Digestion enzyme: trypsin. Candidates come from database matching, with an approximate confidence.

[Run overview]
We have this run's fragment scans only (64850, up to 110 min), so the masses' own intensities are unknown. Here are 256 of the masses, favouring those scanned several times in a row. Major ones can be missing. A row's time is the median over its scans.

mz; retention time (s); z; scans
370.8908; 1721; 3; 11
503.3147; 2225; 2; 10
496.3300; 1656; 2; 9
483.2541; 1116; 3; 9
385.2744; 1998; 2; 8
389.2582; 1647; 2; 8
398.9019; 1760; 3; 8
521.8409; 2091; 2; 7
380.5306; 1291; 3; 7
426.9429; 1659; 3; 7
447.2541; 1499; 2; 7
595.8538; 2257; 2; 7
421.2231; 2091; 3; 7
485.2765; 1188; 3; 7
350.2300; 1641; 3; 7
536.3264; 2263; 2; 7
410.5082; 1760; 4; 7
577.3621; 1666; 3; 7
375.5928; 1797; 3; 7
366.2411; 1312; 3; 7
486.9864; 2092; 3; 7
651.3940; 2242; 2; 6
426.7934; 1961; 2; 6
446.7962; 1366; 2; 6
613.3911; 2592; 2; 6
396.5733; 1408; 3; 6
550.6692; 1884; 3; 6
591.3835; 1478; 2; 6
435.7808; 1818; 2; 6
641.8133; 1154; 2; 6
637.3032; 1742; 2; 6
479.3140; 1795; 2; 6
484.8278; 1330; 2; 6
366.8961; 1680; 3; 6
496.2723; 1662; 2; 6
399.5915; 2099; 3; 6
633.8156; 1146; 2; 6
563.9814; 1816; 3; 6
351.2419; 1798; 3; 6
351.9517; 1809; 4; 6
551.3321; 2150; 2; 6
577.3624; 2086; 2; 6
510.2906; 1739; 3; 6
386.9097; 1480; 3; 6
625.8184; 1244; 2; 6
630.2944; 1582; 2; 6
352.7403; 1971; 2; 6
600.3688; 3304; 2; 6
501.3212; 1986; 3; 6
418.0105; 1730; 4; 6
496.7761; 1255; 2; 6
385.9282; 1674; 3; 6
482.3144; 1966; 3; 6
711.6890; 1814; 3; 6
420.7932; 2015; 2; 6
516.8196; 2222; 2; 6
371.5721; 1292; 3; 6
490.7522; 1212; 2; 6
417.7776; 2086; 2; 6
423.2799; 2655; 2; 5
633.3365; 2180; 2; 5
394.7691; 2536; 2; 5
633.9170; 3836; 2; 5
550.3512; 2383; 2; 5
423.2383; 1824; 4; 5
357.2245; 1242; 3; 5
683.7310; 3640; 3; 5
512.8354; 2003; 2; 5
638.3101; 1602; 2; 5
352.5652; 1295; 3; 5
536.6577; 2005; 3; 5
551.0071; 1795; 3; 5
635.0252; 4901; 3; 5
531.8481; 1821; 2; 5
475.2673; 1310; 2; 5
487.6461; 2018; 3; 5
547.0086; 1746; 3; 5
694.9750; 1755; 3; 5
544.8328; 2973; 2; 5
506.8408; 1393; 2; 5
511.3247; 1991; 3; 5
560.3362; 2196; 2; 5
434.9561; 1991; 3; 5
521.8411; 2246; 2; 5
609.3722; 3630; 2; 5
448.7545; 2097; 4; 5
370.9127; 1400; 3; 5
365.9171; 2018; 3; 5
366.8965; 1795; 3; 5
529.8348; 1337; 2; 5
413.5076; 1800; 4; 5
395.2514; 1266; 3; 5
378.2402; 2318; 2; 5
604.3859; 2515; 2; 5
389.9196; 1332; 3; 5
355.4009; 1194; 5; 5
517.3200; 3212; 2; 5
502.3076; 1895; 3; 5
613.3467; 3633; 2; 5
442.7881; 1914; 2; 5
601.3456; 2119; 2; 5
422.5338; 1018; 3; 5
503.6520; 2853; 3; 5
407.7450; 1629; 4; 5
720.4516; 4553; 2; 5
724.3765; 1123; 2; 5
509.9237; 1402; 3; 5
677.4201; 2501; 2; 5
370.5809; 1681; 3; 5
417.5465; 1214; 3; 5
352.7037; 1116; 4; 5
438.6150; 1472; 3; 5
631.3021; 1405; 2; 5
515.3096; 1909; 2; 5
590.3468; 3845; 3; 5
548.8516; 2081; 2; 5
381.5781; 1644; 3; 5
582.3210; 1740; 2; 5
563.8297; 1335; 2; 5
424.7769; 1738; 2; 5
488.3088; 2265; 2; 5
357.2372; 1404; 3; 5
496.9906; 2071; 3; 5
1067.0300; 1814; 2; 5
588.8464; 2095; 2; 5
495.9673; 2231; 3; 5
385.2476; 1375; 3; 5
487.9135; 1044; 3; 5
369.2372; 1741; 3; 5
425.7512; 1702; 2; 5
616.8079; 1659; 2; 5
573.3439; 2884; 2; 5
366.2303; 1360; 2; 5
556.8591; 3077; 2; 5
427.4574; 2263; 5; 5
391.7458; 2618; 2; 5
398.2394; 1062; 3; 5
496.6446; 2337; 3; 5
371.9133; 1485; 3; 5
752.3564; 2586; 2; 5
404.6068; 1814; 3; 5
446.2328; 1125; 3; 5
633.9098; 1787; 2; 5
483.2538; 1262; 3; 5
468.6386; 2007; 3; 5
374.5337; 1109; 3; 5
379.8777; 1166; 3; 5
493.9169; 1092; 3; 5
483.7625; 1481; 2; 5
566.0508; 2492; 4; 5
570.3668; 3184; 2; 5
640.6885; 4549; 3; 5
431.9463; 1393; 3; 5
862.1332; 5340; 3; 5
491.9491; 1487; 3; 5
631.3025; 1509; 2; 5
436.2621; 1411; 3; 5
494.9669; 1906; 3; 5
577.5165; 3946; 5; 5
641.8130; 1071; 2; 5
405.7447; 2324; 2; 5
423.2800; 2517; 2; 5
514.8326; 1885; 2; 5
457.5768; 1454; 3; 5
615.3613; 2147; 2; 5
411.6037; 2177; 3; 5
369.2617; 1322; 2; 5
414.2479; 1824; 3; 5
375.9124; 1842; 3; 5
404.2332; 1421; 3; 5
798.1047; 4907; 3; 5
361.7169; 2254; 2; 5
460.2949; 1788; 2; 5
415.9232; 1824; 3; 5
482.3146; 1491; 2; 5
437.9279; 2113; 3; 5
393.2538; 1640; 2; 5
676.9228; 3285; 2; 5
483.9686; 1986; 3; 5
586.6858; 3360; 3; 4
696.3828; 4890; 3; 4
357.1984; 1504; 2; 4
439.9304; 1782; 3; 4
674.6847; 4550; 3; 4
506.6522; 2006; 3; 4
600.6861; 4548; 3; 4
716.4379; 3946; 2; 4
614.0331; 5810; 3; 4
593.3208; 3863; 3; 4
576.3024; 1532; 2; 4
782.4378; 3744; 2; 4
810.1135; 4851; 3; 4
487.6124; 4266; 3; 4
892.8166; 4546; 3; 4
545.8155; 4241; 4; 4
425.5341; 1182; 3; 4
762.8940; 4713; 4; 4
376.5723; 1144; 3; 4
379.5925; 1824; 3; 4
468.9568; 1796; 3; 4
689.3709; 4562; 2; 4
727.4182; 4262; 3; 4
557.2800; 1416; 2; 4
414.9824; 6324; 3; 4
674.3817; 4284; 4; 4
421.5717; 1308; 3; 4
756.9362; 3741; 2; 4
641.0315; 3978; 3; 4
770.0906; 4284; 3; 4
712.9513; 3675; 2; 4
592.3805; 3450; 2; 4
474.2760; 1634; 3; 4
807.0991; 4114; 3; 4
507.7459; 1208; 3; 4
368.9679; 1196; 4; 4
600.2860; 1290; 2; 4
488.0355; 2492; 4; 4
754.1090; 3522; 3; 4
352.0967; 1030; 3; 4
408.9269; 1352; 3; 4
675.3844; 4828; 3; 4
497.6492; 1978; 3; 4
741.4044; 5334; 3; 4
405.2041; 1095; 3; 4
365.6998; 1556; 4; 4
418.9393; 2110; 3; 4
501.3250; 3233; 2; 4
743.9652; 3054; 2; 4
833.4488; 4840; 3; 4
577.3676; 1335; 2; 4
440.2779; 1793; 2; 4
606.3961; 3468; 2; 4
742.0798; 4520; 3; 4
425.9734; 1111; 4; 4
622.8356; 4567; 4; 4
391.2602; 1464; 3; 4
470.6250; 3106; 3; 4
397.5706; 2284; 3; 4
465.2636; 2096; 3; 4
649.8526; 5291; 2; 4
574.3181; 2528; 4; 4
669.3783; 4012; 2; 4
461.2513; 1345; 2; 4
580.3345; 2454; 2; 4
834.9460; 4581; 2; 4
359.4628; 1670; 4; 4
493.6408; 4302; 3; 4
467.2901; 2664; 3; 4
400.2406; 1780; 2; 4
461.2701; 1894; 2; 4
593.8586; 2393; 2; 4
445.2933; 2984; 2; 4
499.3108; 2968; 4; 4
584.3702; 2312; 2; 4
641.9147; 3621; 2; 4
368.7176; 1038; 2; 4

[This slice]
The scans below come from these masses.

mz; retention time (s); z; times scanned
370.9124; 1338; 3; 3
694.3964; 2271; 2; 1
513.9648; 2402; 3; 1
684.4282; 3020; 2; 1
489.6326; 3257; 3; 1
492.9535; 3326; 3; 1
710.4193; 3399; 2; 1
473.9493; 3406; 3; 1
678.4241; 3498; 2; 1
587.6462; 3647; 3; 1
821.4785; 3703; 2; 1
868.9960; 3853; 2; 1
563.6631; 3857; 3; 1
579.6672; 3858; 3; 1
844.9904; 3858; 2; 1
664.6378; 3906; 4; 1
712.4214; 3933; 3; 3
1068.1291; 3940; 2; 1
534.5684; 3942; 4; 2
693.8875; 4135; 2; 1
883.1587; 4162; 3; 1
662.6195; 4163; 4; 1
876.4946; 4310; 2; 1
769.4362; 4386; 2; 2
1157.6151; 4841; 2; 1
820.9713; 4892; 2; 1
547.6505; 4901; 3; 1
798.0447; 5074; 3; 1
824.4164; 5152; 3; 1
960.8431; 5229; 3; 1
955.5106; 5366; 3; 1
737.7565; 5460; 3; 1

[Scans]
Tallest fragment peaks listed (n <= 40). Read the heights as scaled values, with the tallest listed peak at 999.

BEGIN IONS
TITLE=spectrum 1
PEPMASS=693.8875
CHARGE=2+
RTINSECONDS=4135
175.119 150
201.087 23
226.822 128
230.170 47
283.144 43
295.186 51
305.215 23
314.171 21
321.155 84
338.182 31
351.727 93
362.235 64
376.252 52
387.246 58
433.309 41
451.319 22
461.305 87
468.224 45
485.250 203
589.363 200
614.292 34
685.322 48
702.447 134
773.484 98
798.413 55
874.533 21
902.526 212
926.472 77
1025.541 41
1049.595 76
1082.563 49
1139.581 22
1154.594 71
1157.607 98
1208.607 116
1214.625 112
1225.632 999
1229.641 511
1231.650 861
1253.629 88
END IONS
Peak labels: 175.119 y1; 338.182 y2; 485.250 y3; 614.292 y4; 798.413 y6; 926.472 y7; 1025.541 y8; 362.235 b1; 461.305 b2; 589.363 b3; 702.447 b4; 773.484 b5; 902.526 b6; 1049.595 b7; 321.155 y2-NH3; 468.224 y3-NH3; 433.309 a2; 874.533 a6; 314.171 LAE internal; 305.215 tag ion
Match: (tmtpro)-GVQLAEFYR, probability 99%

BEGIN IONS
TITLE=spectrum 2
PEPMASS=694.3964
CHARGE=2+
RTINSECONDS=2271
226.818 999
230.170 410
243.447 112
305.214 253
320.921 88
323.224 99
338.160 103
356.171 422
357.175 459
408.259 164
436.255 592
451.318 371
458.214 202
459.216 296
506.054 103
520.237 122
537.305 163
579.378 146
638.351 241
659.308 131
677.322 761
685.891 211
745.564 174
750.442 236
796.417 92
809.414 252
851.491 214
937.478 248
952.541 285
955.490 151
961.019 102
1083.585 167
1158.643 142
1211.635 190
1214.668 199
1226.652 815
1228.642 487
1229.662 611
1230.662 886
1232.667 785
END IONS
Peak labels: 451.318 y1; 579.378 y2; 750.442 y4; 851.491 y5; 952.541 y6; 436.255 b1; 537.305 b2; 638.351 b3; 809.414 b5; 937.478 b6; 408.259 a1; 685.891 parent-NH3++; 305.214 tag ion
Match: (tmtpro)-MTTGNQK(tmtpro), probability 99%

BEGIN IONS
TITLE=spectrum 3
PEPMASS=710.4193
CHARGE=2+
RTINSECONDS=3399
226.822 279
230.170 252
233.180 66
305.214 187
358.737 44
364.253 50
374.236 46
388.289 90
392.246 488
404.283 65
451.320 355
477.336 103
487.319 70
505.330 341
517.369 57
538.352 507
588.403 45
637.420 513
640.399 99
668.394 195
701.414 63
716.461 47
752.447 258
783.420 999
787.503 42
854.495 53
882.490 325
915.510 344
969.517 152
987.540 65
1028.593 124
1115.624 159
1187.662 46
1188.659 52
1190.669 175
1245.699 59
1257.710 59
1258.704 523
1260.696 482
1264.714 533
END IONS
Peak labels: 451.320 y1; 538.352 y2; 637.420 y3; 752.447 y4; 915.510 y5; 1028.593 y6; 392.246 b1; 505.330 b2; 668.394 b3; 783.420 b4; 882.490 b5; 969.517 b6; 487.319 b2-H2O; 364.253 a1; 477.336 a2; 640.399 a3; 854.495 a5; 701.414 parent-H2O++; 305.214 tag ion
Match: (tmtpro)-SIYDVSK(tmtpro), probability 99%

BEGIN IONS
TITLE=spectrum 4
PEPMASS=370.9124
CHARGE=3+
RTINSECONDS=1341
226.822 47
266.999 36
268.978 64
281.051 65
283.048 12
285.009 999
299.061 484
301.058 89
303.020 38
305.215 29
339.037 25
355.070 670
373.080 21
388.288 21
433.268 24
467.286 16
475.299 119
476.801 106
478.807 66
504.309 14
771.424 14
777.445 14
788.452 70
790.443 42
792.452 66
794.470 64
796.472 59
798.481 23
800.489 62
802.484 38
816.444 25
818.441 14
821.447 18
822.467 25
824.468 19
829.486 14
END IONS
Peak labels: none
Match: not identified

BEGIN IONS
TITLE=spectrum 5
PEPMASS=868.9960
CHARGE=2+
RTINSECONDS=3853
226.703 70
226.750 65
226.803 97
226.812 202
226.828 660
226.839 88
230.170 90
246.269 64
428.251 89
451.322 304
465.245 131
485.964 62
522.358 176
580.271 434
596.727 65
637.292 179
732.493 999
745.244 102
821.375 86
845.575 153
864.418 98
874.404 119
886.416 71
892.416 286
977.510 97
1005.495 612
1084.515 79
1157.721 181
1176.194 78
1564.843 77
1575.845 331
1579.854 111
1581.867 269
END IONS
Peak labels: 451.322 y1; 522.358 y2; 732.493 y4; 845.575 y5; 1157.721 y9; 465.245 b1; 580.271 b2; 637.292 b3; 821.375 b5; 892.416 b6; 1005.495 b7; 874.404 b6-H2O; 864.418 a6; 977.510 a7
Match: (tmtpro)-C(cam)DGPSALPLAK(tmtpro), probability 99%

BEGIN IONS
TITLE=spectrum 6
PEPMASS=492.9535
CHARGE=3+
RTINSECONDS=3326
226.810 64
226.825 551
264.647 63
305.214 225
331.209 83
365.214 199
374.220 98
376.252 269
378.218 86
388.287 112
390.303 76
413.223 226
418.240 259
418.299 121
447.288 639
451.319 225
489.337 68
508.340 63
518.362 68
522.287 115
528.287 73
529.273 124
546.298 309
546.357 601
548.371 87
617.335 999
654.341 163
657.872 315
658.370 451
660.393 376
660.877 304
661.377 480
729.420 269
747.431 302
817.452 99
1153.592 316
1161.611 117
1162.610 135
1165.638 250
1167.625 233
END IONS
Peak labels: 331.209 y3; 418.240 y4; 546.298 y5; 617.335 y6; 817.452 y8; 376.252 b1; 447.288 b2; 546.357 b3; 660.393 b4; 747.431 b5; 528.287 y5-H2O; 529.273 y5-NH3; 264.647 y5-H2O++; 729.420 b5-H2O; 518.362 a3; 305.214 tag ion
Match: (tmtpro)-AAVNSIAQSVGR, probability 99%

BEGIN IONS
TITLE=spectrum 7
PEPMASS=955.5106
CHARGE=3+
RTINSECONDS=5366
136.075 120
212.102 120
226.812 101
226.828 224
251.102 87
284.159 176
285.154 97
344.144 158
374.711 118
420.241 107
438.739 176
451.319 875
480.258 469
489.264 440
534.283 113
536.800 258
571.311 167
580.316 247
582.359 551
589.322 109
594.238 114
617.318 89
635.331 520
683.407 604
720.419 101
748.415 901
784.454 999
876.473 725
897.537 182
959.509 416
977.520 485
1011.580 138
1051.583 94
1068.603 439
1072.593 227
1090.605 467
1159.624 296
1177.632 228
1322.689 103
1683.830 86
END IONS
Peak labels: 451.319 y1; 582.359 y2; 683.407 y3; 784.454 y4; 897.537 y5; 1011.580 y6; 1068.603 y7; 420.241 b1; 534.283 b2; 635.331 b3; 748.415 b4; 876.473 b5; 977.520 b6; 1090.605 b7; 1177.632 b8; 1683.830 b12; 1051.583 y7-NH3; 617.318 b3-H2O; 959.509 b6-H2O; 1072.593 b7-H2O; 1159.624 b8-H2O; 1322.689 b9-H2O; 720.419 a4; 251.102 SY internal; 285.154 IGN internal; 344.144 LDD internal; 136.075 Imm-Y
Match: (tmtpro)-DNTLQTISYLDDIGNLTTMK(tmtpro), probability 99%

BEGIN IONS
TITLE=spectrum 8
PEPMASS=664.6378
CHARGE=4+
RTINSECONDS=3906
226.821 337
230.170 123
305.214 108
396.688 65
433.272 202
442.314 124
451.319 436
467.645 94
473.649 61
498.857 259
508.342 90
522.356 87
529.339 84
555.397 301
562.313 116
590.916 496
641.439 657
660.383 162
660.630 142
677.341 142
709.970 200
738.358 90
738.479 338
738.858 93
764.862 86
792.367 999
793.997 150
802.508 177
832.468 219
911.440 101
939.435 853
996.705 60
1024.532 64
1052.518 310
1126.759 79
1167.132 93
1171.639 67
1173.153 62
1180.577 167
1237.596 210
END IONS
Peak labels: 451.319 y1; 442.314 y2++; 996.705 y3; 498.857 y3++; 555.397 y4++; 590.916 y5++; 641.439 y6++; 709.970 y7++; 473.649 y7+++; 738.479 y8++; 802.508 y9++; 433.272 b1; 562.313 b2; 677.341 b3; 792.367 b4; 939.435 b5; 1052.518 b6; 1180.577 b7; 1237.596 b8; 738.358 b10++; 793.997 y9-NH3++; 764.862 b11-H2O++; 911.440 a5; 660.383 parent-NH3++++; 305.214 tag ion; 660.630 parent-NH3++++ isotope; 738.858 b10++ isotope
Match: (tmtpro)-QEDDFIQGHTALLK(tmtpro)K(tmtpro), probability 99%

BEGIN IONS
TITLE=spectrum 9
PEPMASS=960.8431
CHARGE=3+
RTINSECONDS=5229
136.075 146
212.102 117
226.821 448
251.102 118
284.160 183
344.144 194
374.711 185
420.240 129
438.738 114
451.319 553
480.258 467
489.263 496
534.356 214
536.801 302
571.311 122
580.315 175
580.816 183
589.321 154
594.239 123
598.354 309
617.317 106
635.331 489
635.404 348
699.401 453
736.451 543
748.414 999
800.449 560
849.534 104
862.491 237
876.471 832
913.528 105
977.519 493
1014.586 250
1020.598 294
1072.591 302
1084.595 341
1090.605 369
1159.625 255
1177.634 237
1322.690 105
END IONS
Compared with scan 7, this peptide measures about 16.00 Da heavier. The peaks in common include scan 7's b1, b3, b4, b5, b6, b7, b8 and y1. Shifted by that mass: that scan's y2 to 598.354, y3 to 699.401, y4 to 800.449, y5 to 913.528, y7 to 1084.595.
Peak labels: 451.319 y1; 598.354 y2; 699.401 y3; 800.449 y4; 913.528 y5; 1084.595 y7; 420.240 b1; 635.331 b3; 748.414 b4; 876.471 b5; 977.519 b6; 1090.605 b7; 1177.634 b8; 534.356 y2-CH4SO; 635.404 y3-CH4SO; 736.451 y4-CH4SO; 849.534 y5-CH4SO; 1020.598 y7-CH4SO; 617.317 b3-H2O; 1072.591 b7-H2O; 1159.625 b8-H2O; 1322.690 b9-H2O; 251.102 SY internal; 344.144 LDD internal; 136.075 Imm-Y
Match: (tmtpro)-DNTLQTISYLDDIGNLTTM(ox)K(tmtpro), probability 99%

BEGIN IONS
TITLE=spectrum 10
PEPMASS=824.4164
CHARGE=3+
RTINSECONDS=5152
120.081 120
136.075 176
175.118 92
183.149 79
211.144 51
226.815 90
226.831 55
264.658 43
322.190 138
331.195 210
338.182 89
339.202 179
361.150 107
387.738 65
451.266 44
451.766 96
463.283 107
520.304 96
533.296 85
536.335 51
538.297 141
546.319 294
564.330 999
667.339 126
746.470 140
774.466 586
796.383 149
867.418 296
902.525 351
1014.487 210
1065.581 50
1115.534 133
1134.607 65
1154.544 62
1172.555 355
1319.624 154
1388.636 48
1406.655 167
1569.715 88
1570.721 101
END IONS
Peak labels: 175.118 y1; 338.182 y2; 451.266 y3; 538.297 y4; 667.339 y5; 796.383 y6; 867.418 y7; 1014.487 y8; 1115.534 y9; 1172.555 y10; 1319.624 y11; 1406.655 y12; 1569.715 y13; 463.283 b2; 564.330 b3; 774.466 b5; 902.525 b6; 1065.581 b7; 1154.544 y10-H2O; 1388.636 y12-H2O; 546.319 b3-H2O; 1134.607 b8-H2O; 536.335 a3; 746.470 a5; 183.149 PI-CO internal; 211.144 PI internal; 339.202 PIQ internal; 120.081 Imm-F; 136.075 Imm-Y; 1570.721 y13 isotope
Match: (tmtpro)-GTTPIQYSFGTFAEESLYR, probability 99%

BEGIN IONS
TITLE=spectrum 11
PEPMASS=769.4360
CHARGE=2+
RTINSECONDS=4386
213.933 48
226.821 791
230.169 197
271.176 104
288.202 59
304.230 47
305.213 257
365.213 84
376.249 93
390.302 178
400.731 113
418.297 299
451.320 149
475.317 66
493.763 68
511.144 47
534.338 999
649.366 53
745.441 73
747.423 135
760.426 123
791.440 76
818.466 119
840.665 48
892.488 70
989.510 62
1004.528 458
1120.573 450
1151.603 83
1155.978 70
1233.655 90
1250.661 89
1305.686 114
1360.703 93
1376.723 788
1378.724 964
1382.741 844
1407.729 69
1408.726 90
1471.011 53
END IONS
Peak labels: 288.202 y2; 534.338 y4; 649.366 y5; 791.440 y7; 892.488 y8; 1120.573 y11; 418.297 b1; 475.317 b2; 747.423 b5; 818.466 b6; 1004.528 b8; 1151.603 b9; 1250.661 b10; 271.176 y2-NH3; 989.510 y9-NH3; 1233.655 b10-NH3; 390.302 a1; 760.426 parent-H2O++; 305.213 tag ion
Match: (tmtpro)-LGGNTAADFVLR, probability 99%

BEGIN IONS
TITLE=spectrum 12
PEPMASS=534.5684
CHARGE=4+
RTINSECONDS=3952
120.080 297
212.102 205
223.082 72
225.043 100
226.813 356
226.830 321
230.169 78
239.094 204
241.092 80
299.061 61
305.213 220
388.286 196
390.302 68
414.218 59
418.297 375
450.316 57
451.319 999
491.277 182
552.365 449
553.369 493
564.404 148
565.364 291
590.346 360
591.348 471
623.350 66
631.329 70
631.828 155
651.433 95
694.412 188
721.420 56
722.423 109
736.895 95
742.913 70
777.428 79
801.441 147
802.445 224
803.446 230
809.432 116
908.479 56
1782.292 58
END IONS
Peak labels: 451.319 y1; 564.404 y2; 651.433 y3; 721.420 y7++; 418.297 b1; 565.364 b2; 694.412 b3; 809.432 b4; 742.913 b7++; 777.428 b8-H2O++; 390.302 a1; 120.080 Imm-F; 305.213 tag ion
Match: (tmtpro)-LFEDQK(tmtpro)DSIK(tmtpro), probability 99%

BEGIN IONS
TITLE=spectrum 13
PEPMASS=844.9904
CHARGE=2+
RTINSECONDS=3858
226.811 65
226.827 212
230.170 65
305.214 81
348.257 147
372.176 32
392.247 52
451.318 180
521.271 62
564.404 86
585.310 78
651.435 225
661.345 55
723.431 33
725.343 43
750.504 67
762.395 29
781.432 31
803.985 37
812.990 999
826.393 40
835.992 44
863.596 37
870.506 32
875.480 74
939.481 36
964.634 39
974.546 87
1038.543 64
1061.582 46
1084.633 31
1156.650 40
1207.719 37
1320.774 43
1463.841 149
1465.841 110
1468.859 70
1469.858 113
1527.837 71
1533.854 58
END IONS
Peak labels: 451.318 y1; 564.404 y2; 651.435 y3; 750.504 y4; 863.596 y5; 964.634 y6; 392.247 b1; 725.343 b4; 826.393 b5; 939.481 b6; 1038.543 b7; 521.271 b2-H2O; 661.345 b4-CH4SO; 762.395 b5-CH4SO; 875.480 b6-CH4SO; 974.546 b7-CH4SO; 1061.582 b8-CH4SO; 812.990 parent-CH4SO++; 835.992 parent-H2O++; 305.214 tag ion
Match: (tmtpro)-SM(ox)GETLVSLK(tmtpro), probability 99%

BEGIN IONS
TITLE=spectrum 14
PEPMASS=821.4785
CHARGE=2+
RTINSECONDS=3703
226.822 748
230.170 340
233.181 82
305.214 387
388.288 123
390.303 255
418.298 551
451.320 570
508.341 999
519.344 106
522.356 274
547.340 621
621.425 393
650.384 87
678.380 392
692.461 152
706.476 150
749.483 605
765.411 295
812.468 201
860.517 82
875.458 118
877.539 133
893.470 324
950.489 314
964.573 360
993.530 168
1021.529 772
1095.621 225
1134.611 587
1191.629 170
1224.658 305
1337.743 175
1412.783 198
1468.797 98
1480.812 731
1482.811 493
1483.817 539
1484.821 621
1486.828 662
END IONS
Peak labels: 451.320 y1; 508.341 y2; 621.425 y3; 692.461 y4; 749.483 y5; 877.539 y6; 964.573 y7; 1095.621 y8; 1224.658 y9; 418.298 b1; 547.340 b2; 678.380 b3; 765.411 b4; 893.470 b5; 950.489 b6; 1021.529 b7; 1134.611 b8; 1191.629 b9; 860.517 y6-NH3; 875.458 b5-H2O; 390.303 a1; 519.344 a2; 650.384 a3; 993.530 a7; 812.468 parent-H2O++; 305.214 tag ion
Match: (tmtpro)-LEMSQGAIGK(tmtpro), probability 99%

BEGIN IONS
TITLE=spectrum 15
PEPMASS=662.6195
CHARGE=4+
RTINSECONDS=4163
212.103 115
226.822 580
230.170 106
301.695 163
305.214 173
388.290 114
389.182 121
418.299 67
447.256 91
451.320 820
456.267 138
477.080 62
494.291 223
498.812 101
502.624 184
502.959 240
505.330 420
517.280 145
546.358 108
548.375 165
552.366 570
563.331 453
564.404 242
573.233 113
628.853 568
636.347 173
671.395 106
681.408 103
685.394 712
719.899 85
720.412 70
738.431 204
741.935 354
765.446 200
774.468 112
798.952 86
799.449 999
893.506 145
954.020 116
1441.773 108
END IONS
Peak labels: 451.320 y1; 552.366 y2; 681.408 y3; 738.431 y4; 498.812 b3++; 563.331 b4++; 628.853 b5++; 685.394 b6++; 741.935 b7++; 799.449 b8++; 517.280 y7-NH3++; 212.103 PN internal; 305.214 tag ion
Match: (tmtpro)-QK(tmtpro)MEMLIDPNTGETK(tmtpro), probability 99%

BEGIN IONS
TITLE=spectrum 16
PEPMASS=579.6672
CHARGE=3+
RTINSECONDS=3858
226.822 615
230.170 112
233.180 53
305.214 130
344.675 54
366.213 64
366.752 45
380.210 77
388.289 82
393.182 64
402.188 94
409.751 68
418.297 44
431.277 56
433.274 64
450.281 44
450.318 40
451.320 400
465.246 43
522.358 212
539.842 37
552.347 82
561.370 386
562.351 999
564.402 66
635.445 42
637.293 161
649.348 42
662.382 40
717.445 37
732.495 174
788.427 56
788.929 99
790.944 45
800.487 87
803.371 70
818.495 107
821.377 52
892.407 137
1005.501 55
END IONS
The same neutral mass as scan 5, in a different charge state and at about the same time. Recurring here: that scan's b1, b3, b5, b6, b7, y1, y2 and y4.
Peak labels: 451.320 y1; 522.358 y2; 635.445 y3; 732.495 y4; 366.752 y4++; 465.246 b1; 637.293 b3; 821.377 b5; 892.407 b6; 1005.501 b7; 803.371 b5-H2O; 305.214 tag ion
Match: (tmtpro)-C(cam)DGPSALPLAK(tmtpro), probability 99%

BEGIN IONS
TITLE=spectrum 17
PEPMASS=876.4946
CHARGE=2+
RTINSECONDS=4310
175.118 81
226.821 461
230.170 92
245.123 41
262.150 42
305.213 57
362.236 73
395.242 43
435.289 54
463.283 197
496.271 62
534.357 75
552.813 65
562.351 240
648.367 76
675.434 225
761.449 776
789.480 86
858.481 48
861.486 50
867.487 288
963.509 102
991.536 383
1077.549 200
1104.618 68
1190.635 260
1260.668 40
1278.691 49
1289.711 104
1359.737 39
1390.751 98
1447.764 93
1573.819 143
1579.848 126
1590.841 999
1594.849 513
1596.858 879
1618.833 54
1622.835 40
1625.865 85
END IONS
Peak labels: 175.118 y1; 262.150 y2; 648.367 y6; 761.449 y7; 963.509 y9; 1077.549 y10; 1190.635 y11; 1289.711 y12; 1390.751 y13; 362.236 b1; 463.283 b2; 562.351 b3; 675.434 b4; 789.480 b5; 991.536 b7; 1104.618 b8; 1278.691 b10; 245.123 y2-NH3; 1260.668 b10-H2O; 1359.737 b11-H2O; 435.289 a2; 534.357 a3; 867.487 parent-H2O++; 305.213 tag ion
Match: (tmtpro)-GTVLNSDISSVISR, probability 99%

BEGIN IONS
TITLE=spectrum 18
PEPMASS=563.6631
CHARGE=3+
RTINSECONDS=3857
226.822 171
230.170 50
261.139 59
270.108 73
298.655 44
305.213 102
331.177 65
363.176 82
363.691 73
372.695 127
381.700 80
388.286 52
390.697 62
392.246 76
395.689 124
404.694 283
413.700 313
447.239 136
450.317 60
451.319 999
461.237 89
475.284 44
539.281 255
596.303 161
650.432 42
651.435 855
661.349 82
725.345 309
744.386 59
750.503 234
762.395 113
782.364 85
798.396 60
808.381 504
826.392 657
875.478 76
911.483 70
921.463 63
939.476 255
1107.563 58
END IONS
The same neutral mass as scan 13, in a different charge state and at about the same time. The peaks in common include scan 13's b1, b4, b5, b6, y1, y3 and y4.
Peak labels: 451.319 y1; 651.435 y3; 750.503 y4; 392.246 b1; 539.281 b2; 596.303 b3; 725.345 b4; 826.392 b5; 939.476 b6; 475.284 b2-CH4SO; 661.349 b4-CH4SO; 762.395 b5-CH4SO; 808.381 b5-H2O; 875.478 b6-CH4SO; 921.463 b6-H2O; 1107.563 b8-H2O; 798.396 a5; 911.483 a6; 305.213 tag ion
Match: (tmtpro)-SM(ox)GETLVSLK(tmtpro), probability 99%

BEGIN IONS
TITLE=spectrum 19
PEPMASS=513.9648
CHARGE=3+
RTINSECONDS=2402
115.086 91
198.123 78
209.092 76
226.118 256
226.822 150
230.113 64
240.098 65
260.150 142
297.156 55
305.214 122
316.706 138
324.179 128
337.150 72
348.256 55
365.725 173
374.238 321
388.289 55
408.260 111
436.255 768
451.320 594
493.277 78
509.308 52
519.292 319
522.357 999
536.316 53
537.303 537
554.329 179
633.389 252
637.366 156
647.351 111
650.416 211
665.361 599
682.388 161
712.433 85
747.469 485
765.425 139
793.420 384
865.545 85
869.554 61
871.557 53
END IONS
Peak labels: 451.320 y1; 522.357 y2; 650.416 y3; 747.469 y4; 374.238 y4++; 436.255 b1; 537.303 b2; 665.361 b3; 793.420 b4; 633.389 y3-NH3; 365.725 y4-NH3++; 519.292 b2-H2O; 647.351 b3-H2O; 408.260 a1; 509.308 a2; 637.366 a3; 765.425 a4; 198.123 QP-CO internal; 226.118 QP internal; 230.113 TQ internal; 297.156 PQA internal; 305.214 tag ion
Match: (tmtpro)-MTQQPQAK(tmtpro), probability 99%

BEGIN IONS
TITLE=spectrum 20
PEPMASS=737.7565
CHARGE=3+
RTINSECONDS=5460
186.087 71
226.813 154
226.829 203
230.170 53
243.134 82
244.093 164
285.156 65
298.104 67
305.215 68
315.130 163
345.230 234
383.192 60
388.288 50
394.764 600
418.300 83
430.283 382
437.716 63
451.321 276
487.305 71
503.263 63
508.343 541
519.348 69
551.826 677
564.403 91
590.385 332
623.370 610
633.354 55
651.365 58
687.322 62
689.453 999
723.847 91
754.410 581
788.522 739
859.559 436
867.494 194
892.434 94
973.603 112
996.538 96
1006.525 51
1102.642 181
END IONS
Peak labels: 451.321 y1; 508.343 y2; 623.370 y3; 754.410 y4; 867.494 y5; 996.538 y6; 418.300 b1; 519.348 b2; 590.385 b3; 689.453 b4; 788.522 b5; 859.559 b6; 973.603 b7; 1102.642 b8; 186.087 AN internal; 243.134 EL internal; 244.093 NE internal; 285.156 VAN internal; 315.130 ANE internal; 305.215 tag ion
Match: (tmtpro)-LTAVVANELEIMDGK(tmtpro), probability 99%

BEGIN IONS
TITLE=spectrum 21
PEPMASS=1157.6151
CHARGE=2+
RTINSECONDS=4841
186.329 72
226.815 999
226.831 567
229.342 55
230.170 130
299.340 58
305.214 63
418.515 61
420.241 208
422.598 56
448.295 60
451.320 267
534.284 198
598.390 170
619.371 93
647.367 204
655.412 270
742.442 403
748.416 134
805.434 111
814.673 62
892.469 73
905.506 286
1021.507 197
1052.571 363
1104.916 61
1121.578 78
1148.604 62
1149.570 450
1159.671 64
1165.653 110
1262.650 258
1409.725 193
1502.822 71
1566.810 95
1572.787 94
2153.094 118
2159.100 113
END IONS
Peak labels: 451.320 y1; 598.390 y2; 655.412 y3; 742.442 y4; 905.506 y5; 1052.571 y6; 1165.653 y7; 1566.810 y11; 420.241 b1; 534.284 b2; 647.367 b3; 748.416 b4; 805.434 b5; 892.469 b6; 1021.507 b7; 1149.570 b8; 1262.650 b9; 1409.725 b10; 1572.787 b11; 619.371 a3; 1121.578 a8; 1148.604 parent-H2O++; 305.214 tag ion
Match: (tmtpro)-DNLTGSEQIFYSGFK(tmtpro), probability 99%

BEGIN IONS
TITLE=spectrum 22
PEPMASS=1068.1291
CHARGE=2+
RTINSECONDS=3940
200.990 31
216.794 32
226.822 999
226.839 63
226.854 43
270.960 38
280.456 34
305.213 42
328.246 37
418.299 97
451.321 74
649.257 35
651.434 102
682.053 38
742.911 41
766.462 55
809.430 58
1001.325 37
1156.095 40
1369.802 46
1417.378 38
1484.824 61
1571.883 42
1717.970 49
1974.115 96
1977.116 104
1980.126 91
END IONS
The same neutral mass as scan 12, in a different charge state and at about the same time. Recurring here: scan 12's b1, b4, b7++, y1 and y3.
Peak labels: 451.321 y1; 651.434 y3; 766.462 y4; 1717.970 y9; 418.299 b1; 809.430 b4; 1369.802 b6; 1484.824 b7; 742.911 b7++; 1571.883 b8; 305.213 tag ion
Match: (tmtpro)-LFEDQK(tmtpro)DSIK(tmtpro), probability 99%

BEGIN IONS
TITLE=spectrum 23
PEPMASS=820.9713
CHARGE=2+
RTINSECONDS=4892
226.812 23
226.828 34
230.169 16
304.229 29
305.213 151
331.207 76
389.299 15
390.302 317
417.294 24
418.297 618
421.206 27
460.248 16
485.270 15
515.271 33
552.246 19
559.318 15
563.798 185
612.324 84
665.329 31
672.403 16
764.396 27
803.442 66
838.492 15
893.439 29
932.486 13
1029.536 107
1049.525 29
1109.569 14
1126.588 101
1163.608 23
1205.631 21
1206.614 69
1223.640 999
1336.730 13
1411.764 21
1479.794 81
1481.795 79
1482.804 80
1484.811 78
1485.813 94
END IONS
Peak labels: 331.207 y3; 460.248 y4; 559.318 y5; 672.403 y6; 803.442 y7; 932.486 y8; 1029.536 y9; 515.271 y9++; 1126.588 y10; 563.798 y10++; 1223.640 y11; 612.324 y11++; 418.297 b1; 838.492 b5; 1109.569 y10-NH3; 1205.631 y11-H2O; 1206.614 y11-NH3; 390.302 a1; 421.206 PPPE internal; 552.246 PPPEM internal; 665.329 PPPEML internal; 305.213 tag ion
Match: (tmtpro)-IPPPEMLVEGVR, probability 99%

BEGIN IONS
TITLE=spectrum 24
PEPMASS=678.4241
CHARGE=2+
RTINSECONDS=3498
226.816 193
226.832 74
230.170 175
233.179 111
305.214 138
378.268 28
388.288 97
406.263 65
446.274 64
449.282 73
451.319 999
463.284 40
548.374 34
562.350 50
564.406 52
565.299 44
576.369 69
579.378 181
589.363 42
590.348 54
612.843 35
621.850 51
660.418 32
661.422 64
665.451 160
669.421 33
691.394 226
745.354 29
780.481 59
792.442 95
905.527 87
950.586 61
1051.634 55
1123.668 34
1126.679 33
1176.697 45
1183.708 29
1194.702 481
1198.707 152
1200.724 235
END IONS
Peak labels: 451.319 y1; 564.406 y2; 665.451 y3; 780.481 y4; 950.586 y6; 406.263 b1; 463.284 b2; 576.369 b3; 691.394 b4; 792.442 b5; 905.527 b6; 378.268 a1; 548.374 a3; 669.421 parent-H2O++; 305.214 tag ion
Match: (tmtpro)-TGLDTLK(tmtpro), probability 99%

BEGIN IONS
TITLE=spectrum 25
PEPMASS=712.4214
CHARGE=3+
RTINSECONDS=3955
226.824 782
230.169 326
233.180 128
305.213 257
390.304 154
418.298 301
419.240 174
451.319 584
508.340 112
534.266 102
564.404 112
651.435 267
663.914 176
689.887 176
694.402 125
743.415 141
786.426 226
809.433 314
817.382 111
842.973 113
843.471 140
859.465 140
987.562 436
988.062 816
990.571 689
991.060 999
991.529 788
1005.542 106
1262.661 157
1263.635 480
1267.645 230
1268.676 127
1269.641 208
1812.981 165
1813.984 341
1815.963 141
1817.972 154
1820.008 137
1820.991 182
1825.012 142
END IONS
The same neutral mass as scan 22, at another charge and at about the same time. Shared peaks include that scan's b1, b4, y1 and y3.
Peak labels: 451.319 y1; 564.404 y2; 651.435 y3; 663.914 y6++; 418.298 b1; 694.402 b3; 809.433 b4; 786.426 b8++; 842.973 b9++; 390.304 a1; 305.213 tag ion; 843.471 b9++ isotope
Match: (tmtpro)-LFEDQK(tmtpro)DSIK(tmtpro), probability 99%

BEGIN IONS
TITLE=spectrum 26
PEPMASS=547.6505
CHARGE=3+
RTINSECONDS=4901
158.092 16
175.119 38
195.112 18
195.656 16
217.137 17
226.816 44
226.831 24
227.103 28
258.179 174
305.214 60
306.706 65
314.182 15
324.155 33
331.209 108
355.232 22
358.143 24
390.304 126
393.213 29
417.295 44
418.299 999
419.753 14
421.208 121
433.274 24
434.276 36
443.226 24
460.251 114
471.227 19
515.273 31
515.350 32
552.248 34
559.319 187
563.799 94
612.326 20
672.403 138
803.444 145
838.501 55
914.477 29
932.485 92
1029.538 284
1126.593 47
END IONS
Same neutral mass as scan 23, in a different charge state and at about the same time. Recurring here: scan 23's y6, y7, y8, y9, y9++, y10, y10++ and y11++.
Peak labels: 175.119 y1; 331.209 y3; 460.251 y4; 559.319 y5; 672.403 y6; 803.444 y7; 932.485 y8; 1029.538 y9; 515.273 y9++; 1126.593 y10; 563.799 y10++; 612.326 y11++; 418.299 b1; 515.350 b2; 838.501 b5; 158.092 y1-NH3; 314.182 y3-NH3; 443.226 y4-NH3; 914.477 y8-H2O; 390.304 a1; 195.112 PP internal; 227.103 PE internal; 324.155 PPE internal; 358.143 PEM internal; 421.208 PPPE internal; 471.227 PEML internal; 552.248 PPPEM internal; 305.214 tag ion
Match: (tmtpro)-IPPPEMLVEGVR, probability 99%

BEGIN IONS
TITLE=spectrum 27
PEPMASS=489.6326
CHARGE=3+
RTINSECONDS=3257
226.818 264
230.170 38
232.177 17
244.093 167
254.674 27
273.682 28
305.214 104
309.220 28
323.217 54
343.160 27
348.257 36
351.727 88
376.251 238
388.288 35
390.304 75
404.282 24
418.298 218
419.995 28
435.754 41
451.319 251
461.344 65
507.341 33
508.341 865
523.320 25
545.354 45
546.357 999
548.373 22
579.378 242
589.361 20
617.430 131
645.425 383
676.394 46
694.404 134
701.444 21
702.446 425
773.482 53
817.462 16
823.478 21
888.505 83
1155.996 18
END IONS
Peak labels: 451.319 y1; 508.341 y2; 254.674 y2++; 579.378 y3; 694.404 y4; 418.298 b1; 546.357 b3; 645.425 b4; 702.446 b5; 773.482 b6; 888.505 b7; 676.394 y4-H2O; 390.304 a1; 461.344 a2; 617.430 a4; 244.093 GAD internal; 343.160 VGAD internal; 305.214 tag ion
Match: (tmtpro)-LAGVGADAGK(tmtpro), probability 99%

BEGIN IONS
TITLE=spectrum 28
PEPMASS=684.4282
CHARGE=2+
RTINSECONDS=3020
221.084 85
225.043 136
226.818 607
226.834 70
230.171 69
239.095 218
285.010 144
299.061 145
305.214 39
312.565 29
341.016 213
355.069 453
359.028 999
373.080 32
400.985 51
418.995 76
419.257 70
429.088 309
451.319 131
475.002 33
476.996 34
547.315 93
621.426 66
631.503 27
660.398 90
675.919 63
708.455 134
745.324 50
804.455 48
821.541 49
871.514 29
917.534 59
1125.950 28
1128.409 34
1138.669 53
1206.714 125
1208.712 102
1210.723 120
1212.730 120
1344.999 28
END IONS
Peak labels: 451.319 y1; 621.426 y3; 708.455 y4; 821.541 y5; 419.257 b1; 547.315 b2; 660.398 b3; 804.455 b5; 917.534 b6; 675.919 parent-NH3++; 305.214 tag ion
Match: (tmtpro)-NQISGIK(tmtpro), probability 99%

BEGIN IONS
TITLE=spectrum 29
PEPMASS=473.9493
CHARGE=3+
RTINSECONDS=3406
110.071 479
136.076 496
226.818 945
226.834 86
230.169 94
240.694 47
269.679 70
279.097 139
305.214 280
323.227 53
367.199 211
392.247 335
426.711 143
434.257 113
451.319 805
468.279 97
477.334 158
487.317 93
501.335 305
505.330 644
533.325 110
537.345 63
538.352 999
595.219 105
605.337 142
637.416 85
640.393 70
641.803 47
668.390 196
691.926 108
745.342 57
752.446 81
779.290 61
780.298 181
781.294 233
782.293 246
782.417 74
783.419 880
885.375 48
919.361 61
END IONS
The same neutral mass as scan 3, in a different charge state and at about the same time. The peaks in common include scan 3's b1, b2, b3, b4, y1, y2, y3 and y4.
Peak labels: 451.319 y1; 538.352 y2; 269.679 y2++; 637.416 y3; 752.446 y4; 392.247 b1; 505.330 b2; 668.390 b3; 783.419 b4; 487.317 b2-H2O; 477.334 a2; 640.393 a3; 279.097 YD internal; 136.076 Imm-Y; 305.214 tag ion
Match: (tmtpro)-SIYDVSK(tmtpro), probability 99%

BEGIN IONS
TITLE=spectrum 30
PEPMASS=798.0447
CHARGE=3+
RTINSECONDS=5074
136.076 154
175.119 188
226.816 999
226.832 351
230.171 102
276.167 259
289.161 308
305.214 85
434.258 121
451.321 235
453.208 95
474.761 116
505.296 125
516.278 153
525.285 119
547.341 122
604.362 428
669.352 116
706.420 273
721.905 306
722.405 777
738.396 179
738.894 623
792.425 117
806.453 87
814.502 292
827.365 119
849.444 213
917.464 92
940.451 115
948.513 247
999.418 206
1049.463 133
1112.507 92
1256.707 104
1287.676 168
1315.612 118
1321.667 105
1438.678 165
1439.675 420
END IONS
Peak labels: 175.119 y1; 276.167 y2; 827.365 y6; 940.451 y7; 669.352 b3; 1315.612 b9; 136.076 Imm-Y; 305.214 tag ion
Match: (tmtpro)-NSYLDSMAEHLWSYDTR, probability 80%; or none of these, probability 20%

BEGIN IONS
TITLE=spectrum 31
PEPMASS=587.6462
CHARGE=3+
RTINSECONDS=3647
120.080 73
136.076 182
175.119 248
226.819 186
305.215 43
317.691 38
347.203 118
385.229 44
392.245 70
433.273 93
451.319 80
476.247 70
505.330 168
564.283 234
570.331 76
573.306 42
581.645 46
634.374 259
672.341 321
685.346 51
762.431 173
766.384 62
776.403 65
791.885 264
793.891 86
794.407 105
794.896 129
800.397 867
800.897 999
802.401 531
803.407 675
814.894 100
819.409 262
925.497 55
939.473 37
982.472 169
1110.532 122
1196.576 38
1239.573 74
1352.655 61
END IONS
Peak labels: 175.119 y1; 347.203 y3; 476.247 y4; 564.283 y9++; 685.346 y11++; 392.245 b1; 505.330 b2; 634.374 b3; 762.431 b4; 925.497 b5; 672.341 y6-NH3; 819.409 y7-NH3; 982.472 y8-NH3; 1110.532 y9-NH3; 1239.573 y10-NH3; 1352.655 y11-NH3; 581.645 parent-H2O+++; 120.080 Imm-F; 136.076 Imm-Y; 305.215 tag ion
Match: (tmtpro)-SLEQYFGRETAR, probability 99%

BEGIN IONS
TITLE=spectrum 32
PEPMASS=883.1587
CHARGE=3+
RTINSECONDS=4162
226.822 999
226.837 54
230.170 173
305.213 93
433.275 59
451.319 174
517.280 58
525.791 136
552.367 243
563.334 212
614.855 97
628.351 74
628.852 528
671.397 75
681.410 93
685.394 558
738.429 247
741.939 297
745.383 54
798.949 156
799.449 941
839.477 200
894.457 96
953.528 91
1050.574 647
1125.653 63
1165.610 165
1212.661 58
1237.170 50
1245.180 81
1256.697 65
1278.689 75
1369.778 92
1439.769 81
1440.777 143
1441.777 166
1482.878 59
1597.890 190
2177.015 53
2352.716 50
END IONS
Same neutral mass as scan 15, in a different charge state and at about the same time. The peaks in common include scan 15's b5++, b6++, b7++, b8++, y1, y2, y3 and y4.
Peak labels: 451.319 y1; 552.367 y2; 681.410 y3; 738.429 y4; 839.477 y5; 953.528 y6; 1050.574 y7; 525.791 y7++; 1165.610 y8; 1278.689 y9; 433.275 b1; 1125.653 b4; 563.334 b4++; 1256.697 b5; 628.852 b5++; 1369.778 b6; 685.394 b6++; 1482.878 b7; 741.939 b7++; 1597.890 b8; 799.449 b8++; 517.280 y7-NH3++; 305.213 tag ion
Match: (tmtpro)-QK(tmtpro)MEMLIDPNTGETK(tmtpro), probability 99%

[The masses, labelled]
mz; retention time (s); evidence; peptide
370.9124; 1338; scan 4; unknown
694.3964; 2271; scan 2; (tmtpro)-MTTGNQK(tmtpro)
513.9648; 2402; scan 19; (tmtpro)-MTQQPQAK(tmtpro)
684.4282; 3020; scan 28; (tmtpro)-NQISGIK(tmtpro)
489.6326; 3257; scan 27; (tmtpro)-LAGVGADAGK(tmtpro)
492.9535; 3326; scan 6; (tmtpro)-AAVNSIAQSVGR
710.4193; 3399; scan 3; (tmtpro)-SIYDVSK(tmtpro)
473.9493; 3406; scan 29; (tmtpro)-SIYDVSK(tmtpro)
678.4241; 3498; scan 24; (tmtpro)-TGLDTLK(tmtpro)
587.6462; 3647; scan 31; (tmtpro)-SLEQYFGRETAR
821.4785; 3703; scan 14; (tmtpro)-LEMSQGAIGK(tmtpro)
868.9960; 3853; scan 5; (tmtpro)-C(cam)DGPSALPLAK(tmtpro)
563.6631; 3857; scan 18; (tmtpro)-SM(ox)GETLVSLK(tmtpro)
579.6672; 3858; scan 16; (tmtpro)-C(cam)DGPSALPLAK(tmtpro)
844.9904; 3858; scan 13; (tmtpro)-SM(ox)GETLVSLK(tmtpro)
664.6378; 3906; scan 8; (tmtpro)-QEDDFIQGHTALLK(tmtpro)K(tmtpro)
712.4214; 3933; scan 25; (tmtpro)-LFEDQK(tmtpro)DSIK(tmtpro)
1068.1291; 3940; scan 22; (tmtpro)-LFEDQK(tmtpro)DSIK(tmtpro)
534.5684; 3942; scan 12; (tmtpro)-LFEDQK(tmtpro)DSIK(tmtpro)
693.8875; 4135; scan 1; (tmtpro)-GVQLAEFYR
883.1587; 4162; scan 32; (tmtpro)-QK(tmtpro)MEMLIDPNTGETK(tmtpro)
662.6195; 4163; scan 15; (tmtpro)-QK(tmtpro)MEMLIDPNTGETK(tmtpro)
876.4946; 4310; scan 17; (tmtpro)-GTVLNSDISSVISR
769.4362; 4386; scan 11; (tmtpro)-LGGNTAADFVLR
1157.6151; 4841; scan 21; (tmtpro)-DNLTGSEQIFYSGFK(tmtpro)
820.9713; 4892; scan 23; (tmtpro)-IPPPEMLVEGVR
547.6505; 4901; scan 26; (tmtpro)-IPPPEMLVEGVR
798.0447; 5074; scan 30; (tmtpro)-NSYLDSMAEHLWSYDTR (uncertain)
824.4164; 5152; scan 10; (tmtpro)-GTTPIQYSFGTFAEESLYR
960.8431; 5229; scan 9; (tmtpro)-DNTLQTISYLDDIGNLTTM(ox)K(tmtpro)
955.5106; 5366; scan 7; (tmtpro)-DNTLQTISYLDDIGNLTTMK(tmtpro)
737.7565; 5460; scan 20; (tmtpro)-LTAVVANELEIMDGK(tmtpro)